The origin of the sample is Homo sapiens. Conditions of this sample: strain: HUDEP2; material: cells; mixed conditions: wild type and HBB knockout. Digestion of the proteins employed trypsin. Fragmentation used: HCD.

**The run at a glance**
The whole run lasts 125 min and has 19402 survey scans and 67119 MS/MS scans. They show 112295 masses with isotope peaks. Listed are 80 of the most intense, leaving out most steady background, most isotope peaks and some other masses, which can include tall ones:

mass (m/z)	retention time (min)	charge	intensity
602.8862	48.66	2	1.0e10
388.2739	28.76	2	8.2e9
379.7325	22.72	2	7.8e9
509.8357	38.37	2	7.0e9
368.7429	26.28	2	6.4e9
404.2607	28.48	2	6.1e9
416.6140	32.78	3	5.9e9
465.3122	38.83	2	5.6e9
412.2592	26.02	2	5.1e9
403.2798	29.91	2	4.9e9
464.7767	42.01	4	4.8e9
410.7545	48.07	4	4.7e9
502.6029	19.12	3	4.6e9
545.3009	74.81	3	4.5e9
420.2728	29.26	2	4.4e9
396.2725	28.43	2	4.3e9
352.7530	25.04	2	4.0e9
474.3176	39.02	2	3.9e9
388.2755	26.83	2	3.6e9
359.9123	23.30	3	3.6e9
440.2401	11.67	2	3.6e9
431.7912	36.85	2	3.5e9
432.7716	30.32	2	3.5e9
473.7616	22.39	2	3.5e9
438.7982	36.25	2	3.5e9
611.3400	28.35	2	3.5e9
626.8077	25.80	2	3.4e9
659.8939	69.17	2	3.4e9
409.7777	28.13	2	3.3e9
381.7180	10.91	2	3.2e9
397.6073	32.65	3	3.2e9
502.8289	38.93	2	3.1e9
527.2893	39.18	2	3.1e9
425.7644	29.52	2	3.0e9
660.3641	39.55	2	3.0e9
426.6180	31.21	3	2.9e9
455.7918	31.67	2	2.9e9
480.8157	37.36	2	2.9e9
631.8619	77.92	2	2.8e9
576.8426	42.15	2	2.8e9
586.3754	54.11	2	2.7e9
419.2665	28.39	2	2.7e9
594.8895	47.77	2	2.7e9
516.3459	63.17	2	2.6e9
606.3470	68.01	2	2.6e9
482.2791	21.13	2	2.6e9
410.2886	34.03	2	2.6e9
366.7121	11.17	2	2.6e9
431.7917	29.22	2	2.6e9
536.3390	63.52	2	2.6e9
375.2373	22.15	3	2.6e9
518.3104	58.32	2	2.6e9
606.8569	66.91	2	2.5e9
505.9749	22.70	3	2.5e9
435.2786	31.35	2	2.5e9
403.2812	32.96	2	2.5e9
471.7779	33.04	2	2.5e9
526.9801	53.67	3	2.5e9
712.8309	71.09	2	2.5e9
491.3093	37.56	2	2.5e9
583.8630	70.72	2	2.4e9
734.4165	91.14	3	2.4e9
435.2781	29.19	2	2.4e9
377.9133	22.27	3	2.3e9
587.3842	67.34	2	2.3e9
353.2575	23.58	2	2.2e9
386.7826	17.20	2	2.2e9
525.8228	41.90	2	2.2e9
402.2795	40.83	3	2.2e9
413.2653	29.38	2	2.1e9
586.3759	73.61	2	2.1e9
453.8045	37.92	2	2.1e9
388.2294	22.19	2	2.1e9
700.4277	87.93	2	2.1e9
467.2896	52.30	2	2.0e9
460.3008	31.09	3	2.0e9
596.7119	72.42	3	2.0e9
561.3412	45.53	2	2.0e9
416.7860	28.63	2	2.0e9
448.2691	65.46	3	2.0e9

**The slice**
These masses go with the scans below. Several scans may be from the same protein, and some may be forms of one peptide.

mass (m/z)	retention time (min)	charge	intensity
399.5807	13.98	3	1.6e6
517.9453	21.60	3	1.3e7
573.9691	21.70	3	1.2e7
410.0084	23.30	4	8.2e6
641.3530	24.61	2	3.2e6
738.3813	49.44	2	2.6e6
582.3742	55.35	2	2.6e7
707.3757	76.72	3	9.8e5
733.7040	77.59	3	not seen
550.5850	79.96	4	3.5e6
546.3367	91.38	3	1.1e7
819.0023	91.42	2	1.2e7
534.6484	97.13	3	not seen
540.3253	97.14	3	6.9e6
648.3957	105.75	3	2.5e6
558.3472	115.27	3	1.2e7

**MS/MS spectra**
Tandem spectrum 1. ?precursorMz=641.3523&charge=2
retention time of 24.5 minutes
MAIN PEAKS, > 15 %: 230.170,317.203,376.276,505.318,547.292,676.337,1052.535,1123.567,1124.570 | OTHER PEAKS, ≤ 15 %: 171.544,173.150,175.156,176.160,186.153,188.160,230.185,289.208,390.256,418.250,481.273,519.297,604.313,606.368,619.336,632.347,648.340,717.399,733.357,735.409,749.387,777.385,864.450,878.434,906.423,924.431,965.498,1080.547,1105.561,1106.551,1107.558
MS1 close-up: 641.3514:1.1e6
Top candidate: [TMT6plex]-STEETEK[TMT6plex]
Estimated confidence: 0.99
Marked peaks: 376.28 (y1), 505.32 (y2), 606.37 (y3), 735.41 (y4), 864.45 (y5), 965.50 (y6), 317.20 (b1), 418.25 (b2), 547.29 (b3), 676.34 (b4), 777.39 (b5), 906.42 (b6), 717.40 (y4-H2O), 289.21 (a1), 390.26 (a2), 519.30 (a3), 648.34 (a4), 749.39 (a5), 878.43 (a6), 632.35 (prec-H2O²⁺), 230.17 (cleaved tag)

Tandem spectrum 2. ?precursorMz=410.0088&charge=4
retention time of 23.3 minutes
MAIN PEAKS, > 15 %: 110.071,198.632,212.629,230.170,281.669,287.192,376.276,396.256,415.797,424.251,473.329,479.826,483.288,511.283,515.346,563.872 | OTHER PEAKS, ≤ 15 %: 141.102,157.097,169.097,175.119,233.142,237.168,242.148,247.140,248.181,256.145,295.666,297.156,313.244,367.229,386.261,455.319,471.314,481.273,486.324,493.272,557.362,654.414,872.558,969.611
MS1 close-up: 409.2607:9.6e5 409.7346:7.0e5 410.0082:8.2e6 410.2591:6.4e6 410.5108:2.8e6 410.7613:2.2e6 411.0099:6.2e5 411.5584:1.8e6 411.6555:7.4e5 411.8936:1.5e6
Top candidate: [TMT6plex]-GHSPAQK[TMT6plex]PK[TMT6plex]
Estimated confidence: 0.99
Marked peaks: 376.28 (y1), 473.33 (y2), 237.17 (y2²⁺), 415.80 (y3²⁺), 479.83 (y4²⁺), 515.35 (y5²⁺), 563.87 (y6²⁺), 287.19 (b1), 424.25 (b2), 212.63 (b2²⁺), 511.28 (b3), 256.15 (b3²⁺), 455.32 (y2-H2O), 471.31 (y4-NH3²⁺), 493.27 (b3-H2O), 247.14 (b3-H2O²⁺), 295.67 (b4-H2O²⁺), 396.26 (a2), 483.29 (a3), 141.10 (internal PA-CO), 169.10 (internal PA), 297.16 (internal PAQ), 486.32 (internal QK[TMT6plex]), 557.36 (internal AQK[TMT6plex]), 654.41 (internal PAQK[TMT6plex]), 110.07 (Imm-H), 230.17 (cleaved tag)

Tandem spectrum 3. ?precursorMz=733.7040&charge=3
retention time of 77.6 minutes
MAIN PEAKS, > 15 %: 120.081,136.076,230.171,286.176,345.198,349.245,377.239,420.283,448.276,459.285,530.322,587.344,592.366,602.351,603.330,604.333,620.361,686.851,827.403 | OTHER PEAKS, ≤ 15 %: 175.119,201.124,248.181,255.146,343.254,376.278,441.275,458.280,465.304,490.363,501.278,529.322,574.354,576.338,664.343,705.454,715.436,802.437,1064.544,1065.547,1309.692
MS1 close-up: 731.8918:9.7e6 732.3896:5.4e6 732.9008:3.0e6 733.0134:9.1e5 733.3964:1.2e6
Top candidate: [TMT6plex]-RLPTPSMMNDYYAASPR
Estimated confidence: 0.90
Marked peaks: 175.12 (y1), 501.28 (y5), 664.34 (y6), 827.40 (y7), 441.28 (b6²⁺), 686.85 (b10²⁺), 255.15 (y2-NH3), 136.08 (Imm-Y), 230.17 (cleaved tag)

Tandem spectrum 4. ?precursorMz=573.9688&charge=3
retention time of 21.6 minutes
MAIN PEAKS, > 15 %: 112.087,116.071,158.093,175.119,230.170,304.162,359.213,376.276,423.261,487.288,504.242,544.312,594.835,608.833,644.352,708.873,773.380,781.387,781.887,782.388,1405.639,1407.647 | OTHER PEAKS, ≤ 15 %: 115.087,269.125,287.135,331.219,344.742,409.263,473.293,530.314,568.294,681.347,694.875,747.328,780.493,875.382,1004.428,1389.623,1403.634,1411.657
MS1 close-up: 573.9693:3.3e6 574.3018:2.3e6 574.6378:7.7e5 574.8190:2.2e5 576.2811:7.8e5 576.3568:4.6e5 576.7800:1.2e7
Top candidate: [TMT6plex]-EK[TMT6plex]EQNEAEER
Estimated confidence: 0.99
Marked peaks: 175.12 (y1), 304.16 (y2), 504.24 (y4), 747.33 (y6), 875.38 (y7), 1004.43 (y8), 681.35 (y9²⁺), 359.21 (b1), 423.26 (b3²⁺), 487.29 (b4²⁺), 544.31 (b5²⁺), 608.83 (b6²⁺), 644.35 (b7²⁺), 708.87 (b8²⁺), 158.09 (y1-NH3), 287.14 (y2-NH3), 331.22 (a1), 568.29 (prec-NH3³⁺), 112.09 (Imm-R-NH3), 230.17 (cleaved tag)

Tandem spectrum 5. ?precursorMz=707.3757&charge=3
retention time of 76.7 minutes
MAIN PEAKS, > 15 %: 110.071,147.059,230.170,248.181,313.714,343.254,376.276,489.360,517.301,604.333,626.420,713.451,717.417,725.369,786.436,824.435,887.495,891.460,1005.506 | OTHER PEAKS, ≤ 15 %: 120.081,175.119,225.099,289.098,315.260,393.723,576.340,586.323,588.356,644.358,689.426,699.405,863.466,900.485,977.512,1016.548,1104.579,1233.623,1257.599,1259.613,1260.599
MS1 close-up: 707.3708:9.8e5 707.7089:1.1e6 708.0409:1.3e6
Top candidate: [+229.1629]-LC[+71.0371]SLC[+71.0371]NVEC[+71.0371]SHLK[+229.1629]
Estimated confidence: 0.90
Marked peaks: 376.28 (y1), 489.36 (y2), 626.42 (y3), 313.71 (y3²⁺), 713.45 (y4), 887.50 (y5), 1016.55 (y6), 343.25 (b1), 517.30 (b2), 604.33 (b3), 717.42 (b4), 891.46 (b5), 1005.51 (b6), 1104.58 (b7), 1233.62 (b8), 586.32 (b3-H2O), 699.41 (b4-H2O), 315.26 (a1), 576.34 (a3), 689.43 (a4), 863.47 (a5), 977.51 (a6), 225.10 (internal SH), 289.10 (internal C[+71.0371]N), 110.07 (Imm-H), 230.17 (cleaved tag)

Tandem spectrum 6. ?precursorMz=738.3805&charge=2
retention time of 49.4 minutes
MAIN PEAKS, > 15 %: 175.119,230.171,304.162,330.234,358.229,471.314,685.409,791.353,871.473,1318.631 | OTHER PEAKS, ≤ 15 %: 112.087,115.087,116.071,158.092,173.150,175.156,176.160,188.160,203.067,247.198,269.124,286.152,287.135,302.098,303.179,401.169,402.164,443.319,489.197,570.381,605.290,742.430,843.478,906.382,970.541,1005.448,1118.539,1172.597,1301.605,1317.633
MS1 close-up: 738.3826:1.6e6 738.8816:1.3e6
Top candidate: [TMT6plex]-QLVN[Deamidated]GEVSDER
Estimated confidence: 0.99
Marked peaks: 175.12 (y1), 304.16 (y2), 605.29 (y5), 791.35 (y7), 906.38 (y8), 1005.45 (y9), 1118.54 (y10), 358.23 (b1), 471.31 (b2), 570.38 (b3), 685.41 (b4), 742.43 (b5), 871.47 (b6), 970.54 (b7), 1172.60 (b9), 158.09 (y1-NH3), 286.15 (y2-H2O), 287.14 (y2-NH3), 402.16 (y3-NH3), 489.20 (y4-NH3), 330.23 (a1), 443.32 (a2), 843.48 (a6), 203.07 (internal SD), 302.10 (internal N[Deamidated]GE), 401.17 (internal VN[Deamidated]GE), 112.09 (Imm-R-NH3), 230.17 (cleaved tag)

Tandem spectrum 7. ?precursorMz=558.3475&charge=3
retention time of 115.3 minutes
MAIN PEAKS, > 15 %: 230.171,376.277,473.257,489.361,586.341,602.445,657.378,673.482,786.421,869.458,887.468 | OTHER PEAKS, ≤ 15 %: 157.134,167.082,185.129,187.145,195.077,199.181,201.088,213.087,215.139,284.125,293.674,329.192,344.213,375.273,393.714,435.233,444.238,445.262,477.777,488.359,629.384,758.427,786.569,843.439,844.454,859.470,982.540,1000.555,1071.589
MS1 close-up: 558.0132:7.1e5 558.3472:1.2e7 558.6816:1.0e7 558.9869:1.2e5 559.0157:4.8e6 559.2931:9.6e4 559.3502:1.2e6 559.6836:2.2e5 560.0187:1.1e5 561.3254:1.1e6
Top candidate: [TMT6plex]-NELAETLALLK[TMT6plex]
Estimated confidence: 0.99
Marked peaks: 376.28 (y1), 489.36 (y2), 602.45 (y3), 673.48 (y4), 786.57 (y5), 344.21 (b1), 473.26 (b2), 586.34 (b3), 657.38 (b4), 786.42 (b5), 887.47 (b6), 1000.56 (b7), 1071.59 (b8), 869.46 (b6-H2O), 982.54 (b7-H2O), 445.26 (a2), 629.38 (a4), 758.43 (a5), 859.47 (a6), 157.13 (internal LA-CO), 185.13 (internal LA), 187.15 (internal TL-CO), 201.09 (internal AE), 215.14 (internal TL), 230.17 (cleaved tag)

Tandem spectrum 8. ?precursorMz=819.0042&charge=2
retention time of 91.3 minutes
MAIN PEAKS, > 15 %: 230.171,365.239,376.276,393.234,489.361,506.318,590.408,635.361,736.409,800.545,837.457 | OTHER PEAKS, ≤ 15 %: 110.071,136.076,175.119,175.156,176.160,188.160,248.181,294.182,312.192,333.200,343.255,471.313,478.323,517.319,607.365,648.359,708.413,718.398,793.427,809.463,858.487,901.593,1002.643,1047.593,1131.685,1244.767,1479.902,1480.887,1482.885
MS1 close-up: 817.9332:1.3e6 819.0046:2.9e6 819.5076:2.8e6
Top candidate: [TMT6plex]-YIETTPLTIK[TMT6plex]
Estimated confidence: 0.99
Marked peaks: 376.28 (y1), 489.36 (y2), 590.41 (y3), 800.55 (y5), 901.59 (y6), 1002.64 (y7), 1131.69 (y8), 1244.77 (y9), 393.23 (b1), 506.32 (b2), 635.36 (b3), 736.41 (b4), 837.46 (b5), 1047.59 (b7), 718.40 (b4-H2O), 365.24 (a1), 478.32 (a2), 607.37 (a3), 708.41 (a4), 809.46 (a5), 294.18 (internal TPL-H2O), 312.19 (internal TPL), 136.08 (Imm-Y), 230.17 (cleaved tag)

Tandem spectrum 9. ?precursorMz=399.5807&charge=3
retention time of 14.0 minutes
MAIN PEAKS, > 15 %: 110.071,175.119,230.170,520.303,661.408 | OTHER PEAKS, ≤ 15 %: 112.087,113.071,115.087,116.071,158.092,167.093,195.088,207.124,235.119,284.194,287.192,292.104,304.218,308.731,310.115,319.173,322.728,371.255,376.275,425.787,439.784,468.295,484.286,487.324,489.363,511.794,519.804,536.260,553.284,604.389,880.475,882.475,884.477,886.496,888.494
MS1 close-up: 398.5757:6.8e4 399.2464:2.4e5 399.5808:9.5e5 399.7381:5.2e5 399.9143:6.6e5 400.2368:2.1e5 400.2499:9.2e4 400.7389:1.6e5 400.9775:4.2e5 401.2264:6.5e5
Top candidate: [TMT6plex]-GK[TMT6plex]PHGSR
Estimated confidence: 0.99
Marked peaks: 175.12 (y1), 319.17 (y3), 553.28 (y5), 287.19 (b1), 322.73 (b2²⁺), 371.26 (b3²⁺), 439.78 (b4²⁺), 468.30 (b5²⁺), 158.09 (y1-NH3), 536.26 (y5-NH3), 167.09 (internal HG-CO), 195.09 (internal HG), 207.12 (internal PH-CO), 235.12 (internal PH), 110.07 (Imm-H), 112.09 (Imm-R-NH3), 230.17 (cleaved tag)

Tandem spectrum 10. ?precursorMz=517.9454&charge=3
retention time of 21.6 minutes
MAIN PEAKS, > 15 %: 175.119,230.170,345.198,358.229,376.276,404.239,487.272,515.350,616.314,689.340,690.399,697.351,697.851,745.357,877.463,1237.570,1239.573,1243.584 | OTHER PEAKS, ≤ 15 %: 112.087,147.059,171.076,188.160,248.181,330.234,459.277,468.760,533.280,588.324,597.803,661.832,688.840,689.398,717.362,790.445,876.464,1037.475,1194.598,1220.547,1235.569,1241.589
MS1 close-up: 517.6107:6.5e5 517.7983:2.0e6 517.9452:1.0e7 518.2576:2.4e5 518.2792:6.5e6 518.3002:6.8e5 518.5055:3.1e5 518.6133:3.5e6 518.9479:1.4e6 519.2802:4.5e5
Top candidate: [+229.1629]-QEEETC[+71.0371]K[+229.1629]R
Estimated confidence: 0.90
Marked peaks: 175.12 (y1), 404.24 (y4²⁺), 468.76 (y5²⁺), 533.28 (y6²⁺), 1194.60 (y7), 597.80 (y7²⁺), 358.23 (b1), 487.27 (b2), 616.31 (b3), 745.36 (b4), 515.35 (y2-NH3), 689.40 (y3-NH3), 790.45 (y4-NH3), 330.23 (a1), 459.28 (a2), 588.32 (a3), 717.36 (a4), 112.09 (Imm-R-NH3), 230.17 (cleaved tag)

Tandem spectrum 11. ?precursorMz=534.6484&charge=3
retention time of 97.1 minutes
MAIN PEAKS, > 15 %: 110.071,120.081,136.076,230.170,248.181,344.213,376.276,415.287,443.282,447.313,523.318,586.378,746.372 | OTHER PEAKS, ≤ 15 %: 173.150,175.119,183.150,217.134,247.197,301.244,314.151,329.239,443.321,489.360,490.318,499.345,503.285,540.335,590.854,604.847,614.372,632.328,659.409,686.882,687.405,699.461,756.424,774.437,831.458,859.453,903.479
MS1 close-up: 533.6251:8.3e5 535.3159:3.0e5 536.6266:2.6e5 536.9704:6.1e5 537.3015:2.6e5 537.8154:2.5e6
Top candidate: [TMT6plex]-NVPFSELN[Ammonia-loss]LK[TMT6plex]
Estimated confidence: 0.75
Marked peaks: 376.28 (y1), 489.36 (y2), 586.38 (y3), 699.46 (y4), 344.21 (b1), 443.28 (b2), 540.34 (b3), 687.41 (b4), 774.44 (b5), 903.48 (b6), 756.42 (b5-H2O), 415.29 (a2), 659.41 (a4), 120.08 (Imm-F), 230.17 (cleaved tag)

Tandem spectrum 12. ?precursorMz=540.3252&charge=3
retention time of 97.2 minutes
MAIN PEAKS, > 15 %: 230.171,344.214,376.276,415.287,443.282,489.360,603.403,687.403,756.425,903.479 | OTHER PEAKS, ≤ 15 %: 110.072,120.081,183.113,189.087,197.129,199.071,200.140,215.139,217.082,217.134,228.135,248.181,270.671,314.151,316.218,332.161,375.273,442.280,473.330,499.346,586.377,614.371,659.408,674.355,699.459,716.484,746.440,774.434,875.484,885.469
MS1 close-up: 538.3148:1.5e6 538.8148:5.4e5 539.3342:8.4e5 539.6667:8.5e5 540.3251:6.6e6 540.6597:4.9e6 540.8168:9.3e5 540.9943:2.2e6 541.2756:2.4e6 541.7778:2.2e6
Top candidate: [TMT6plex]-NVPFSELNLK[TMT6plex]
Estimated confidence: 0.99
Marked peaks: 376.28 (y1), 489.36 (y2), 603.40 (y3), 716.48 (y4), 344.21 (b1), 443.28 (b2), 687.40 (b4), 774.43 (b5), 903.48 (b6), 586.38 (y3-NH3), 699.46 (y4-NH3), 756.43 (b5-H2O), 885.47 (b6-H2O), 316.22 (a1), 415.29 (a2), 659.41 (a4), 746.44 (a5), 875.48 (a6), 189.09 (internal SE-CO), 197.13 (internal VP), 199.07 (internal SE-H2O), 200.14 (internal LN-CO), 217.08 (internal SE), 228.14 (internal LN), 314.15 (internal PFS-H2O), 332.16 (internal PFS), 120.08 (Imm-F), 230.17 (cleaved tag)

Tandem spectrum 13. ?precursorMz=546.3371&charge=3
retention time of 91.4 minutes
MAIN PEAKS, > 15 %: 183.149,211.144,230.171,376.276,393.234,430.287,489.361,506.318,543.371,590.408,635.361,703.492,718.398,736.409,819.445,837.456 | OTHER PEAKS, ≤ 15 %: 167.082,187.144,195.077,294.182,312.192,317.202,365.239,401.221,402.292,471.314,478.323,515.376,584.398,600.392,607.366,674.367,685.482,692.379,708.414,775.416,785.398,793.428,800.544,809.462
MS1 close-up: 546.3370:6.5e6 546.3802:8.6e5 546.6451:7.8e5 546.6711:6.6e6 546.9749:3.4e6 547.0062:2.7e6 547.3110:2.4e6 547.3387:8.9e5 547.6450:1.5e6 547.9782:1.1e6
Same neutral mass as scan 8, in a different charge state and at about the same time. The peaks in common include that scan's b2, b3, b4, b5, y1, y2, y3 and y5.
Top candidate: [TMT6plex]-YIETTPLTIK[TMT6plex]
Estimated confidence: 0.99
Marked peaks: 376.28 (y1), 489.36 (y2), 590.41 (y3), 703.49 (y4), 800.54 (y5), 393.23 (b1), 506.32 (b2), 635.36 (b3), 736.41 (b4), 837.46 (b5), 685.48 (y4-H2O), 718.40 (b4-H2O), 819.45 (b5-H2O), 365.24 (a1), 478.32 (a2), 607.37 (a3), 708.41 (a4), 809.46 (a5), 183.15 (internal PL-CO), 211.14 (internal PL), 294.18 (internal TPL-H2O), 312.19 (internal TPL), 230.17 (cleaved tag)

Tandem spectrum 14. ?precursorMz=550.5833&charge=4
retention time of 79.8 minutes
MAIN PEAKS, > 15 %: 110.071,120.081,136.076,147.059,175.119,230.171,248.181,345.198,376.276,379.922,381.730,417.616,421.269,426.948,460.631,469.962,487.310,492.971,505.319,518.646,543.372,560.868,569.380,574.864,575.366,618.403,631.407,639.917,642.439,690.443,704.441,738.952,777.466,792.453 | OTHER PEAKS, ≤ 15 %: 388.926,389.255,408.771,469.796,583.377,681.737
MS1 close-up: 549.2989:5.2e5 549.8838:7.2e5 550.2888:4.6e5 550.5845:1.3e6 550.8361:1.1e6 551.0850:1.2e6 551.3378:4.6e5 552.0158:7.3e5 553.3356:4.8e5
Top candidate: [+229.1629]-DK[+229.1629]RPPILEC[+71.0371]LEK[+229.1629]
Estimated confidence: 0.90
Marked peaks: 376.28 (y1), 505.32 (y2), 618.40 (y3), 792.45 (y4), 345.20 (b1), 583.38 (b6²⁺), 389.26 (b6³⁺), 639.92 (b7²⁺), 426.95 (b7³⁺), 704.44 (b8²⁺), 469.96 (b8³⁺), 487.31 (y2-H2O), 421.27 (b3-NH3²⁺), 469.80 (b4-NH3²⁺), 574.86 (b6-NH3²⁺), 631.41 (b7-NH3²⁺), 230.17 (cleaved tag), 575.37 (b6-NH3²⁺ 13C)

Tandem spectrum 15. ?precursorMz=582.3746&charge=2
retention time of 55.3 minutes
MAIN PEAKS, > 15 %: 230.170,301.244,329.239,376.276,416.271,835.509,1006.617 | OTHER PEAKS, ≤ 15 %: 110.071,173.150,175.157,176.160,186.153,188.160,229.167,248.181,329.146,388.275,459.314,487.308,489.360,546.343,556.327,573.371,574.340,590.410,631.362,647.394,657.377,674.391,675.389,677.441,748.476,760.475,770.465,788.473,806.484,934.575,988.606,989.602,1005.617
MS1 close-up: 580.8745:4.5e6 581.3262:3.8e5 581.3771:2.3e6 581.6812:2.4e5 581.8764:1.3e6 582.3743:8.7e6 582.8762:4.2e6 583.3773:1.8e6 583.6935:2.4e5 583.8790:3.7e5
Top candidate: [TMT6plex]-VSASTLK[TMT6plex]
Estimated confidence: 0.99
Marked peaks: 376.28 (y1), 489.36 (y2), 590.41 (y3), 677.44 (y4), 748.48 (y5), 835.51 (y6), 329.24 (b1), 416.27 (b2), 487.31 (b3), 574.34 (b4), 675.39 (b5), 788.47 (b6), 556.33 (b4-H2O), 657.38 (b5-H2O), 770.47 (b6-H2O), 301.24 (a1), 388.28 (a2), 459.31 (a3), 546.34 (a4), 647.39 (a5), 760.48 (a6), 573.37 (prec-H2O²⁺), 230.17 (cleaved tag)

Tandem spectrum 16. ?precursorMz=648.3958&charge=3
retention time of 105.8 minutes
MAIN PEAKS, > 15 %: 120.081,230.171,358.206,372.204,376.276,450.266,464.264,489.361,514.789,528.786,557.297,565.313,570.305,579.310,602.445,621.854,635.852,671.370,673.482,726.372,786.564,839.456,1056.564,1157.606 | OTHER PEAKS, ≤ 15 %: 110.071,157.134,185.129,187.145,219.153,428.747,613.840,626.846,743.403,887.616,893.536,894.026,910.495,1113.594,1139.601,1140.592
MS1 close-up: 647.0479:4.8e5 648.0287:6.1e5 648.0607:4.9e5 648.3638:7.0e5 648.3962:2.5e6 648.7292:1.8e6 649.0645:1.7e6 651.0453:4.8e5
Relative to scan 7, this peptide measures about 270.14 Da heavier. Recurring here: scan 7's y1, y2, y3, y4 and y5. Moved by the same mass: that scan's b2 to 743.40 (b4 here), b5 to 1056.56 (b7 here), b6 to 1157.61 (b8 here).
Top candidate: [TMT6plex]-NRNELAETLALLK[TMT6plex]
Estimated confidence: 0.99
Marked peaks: 376.28 (y1), 489.36 (y2), 602.45 (y3), 673.48 (y4), 786.56 (y5), 887.62 (y6), 743.40 (b4), 372.20 (b4²⁺), 428.75 (b5²⁺), 464.26 (b6²⁺), 1056.56 (b7), 528.79 (b7²⁺), 1157.61 (b8), 579.31 (b8²⁺), 635.85 (b9²⁺), 671.37 (b10²⁺), 726.37 (b4-NH3), 839.46 (b5-NH3), 910.50 (b6-NH3), 1139.60 (b8-H2O), 1140.59 (b8-NH3), 570.31 (b8-H2O²⁺), 626.85 (b9-H2O²⁺), 157.13 (internal LA-CO), 185.13 (internal LA), 230.17 (cleaved tag)

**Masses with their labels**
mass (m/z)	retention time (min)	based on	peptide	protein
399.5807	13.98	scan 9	[TMT6plex]-GK[TMT6plex]PHGSR	ZNF638
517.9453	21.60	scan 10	[+229.1629]-QEEETC[+71.0371]K[+229.1629]R	RSF1
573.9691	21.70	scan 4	[TMT6plex]-EK[TMT6plex]EQNEAEER	ZNF638
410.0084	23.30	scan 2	[TMT6plex]-GHSPAQK[TMT6plex]PK[TMT6plex]	ZNF638
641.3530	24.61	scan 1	[TMT6plex]-STEETEK[TMT6plex]	RSF1
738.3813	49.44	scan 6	[TMT6plex]-QLVN[Deamidated]GEVSDER	RSF1
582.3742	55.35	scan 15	[TMT6plex]-VSASTLK[TMT6plex]	ZNF638 (or a close relative)
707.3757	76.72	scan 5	[+229.1629]-LC[+71.0371]SLC[+71.0371]NVEC[+71.0371]SHLK[+229.1629]	ZNF638
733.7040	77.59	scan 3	[TMT6plex]-RLPTPSMMNDYYAASPR	ZNF638
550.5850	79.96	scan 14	[+229.1629]-DK[+229.1629]RPPILEC[+71.0371]LEK[+229.1629]	RSF1
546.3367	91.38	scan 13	[TMT6plex]-YIETTPLTIK[TMT6plex]	ZNF638
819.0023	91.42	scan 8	[TMT6plex]-YIETTPLTIK[TMT6plex]	ZNF638
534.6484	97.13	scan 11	[TMT6plex]-NVPFSELN[Ammonia-loss]LK[TMT6plex] (uncertain)	ZNF638, if the peptide is right
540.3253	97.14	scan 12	[TMT6plex]-NVPFSELNLK[TMT6plex]	ZNF638
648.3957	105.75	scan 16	[TMT6plex]-NRNELAETLALLK[TMT6plex]	RSF1
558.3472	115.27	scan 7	[TMT6plex]-NELAETLALLK[TMT6plex]	RSF1

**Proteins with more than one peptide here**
- Scans 1, 6, 7, 10, 14 and 16: 6 peptides of Remodeling and spacing factor 1 (RSF1, Q96T23). These scans cover residues 194-206, 367-373, 420-427, 440-450 and 576-587 of its 1441 residues.
- Scans 2, 3, 4, 5, 8, 9, 12, 13 and 15: 8 peptides of Zinc finger protein 638 (ZNF638, Q14966). These scans cover residues 97-103, 406-422, 427-439, 603-611, 731-740, 769-775, 1571-1580 and 1966-1975 of its 1978 residues. 1 of the peptides could also come from a close relative. Scan 11 may belong here too.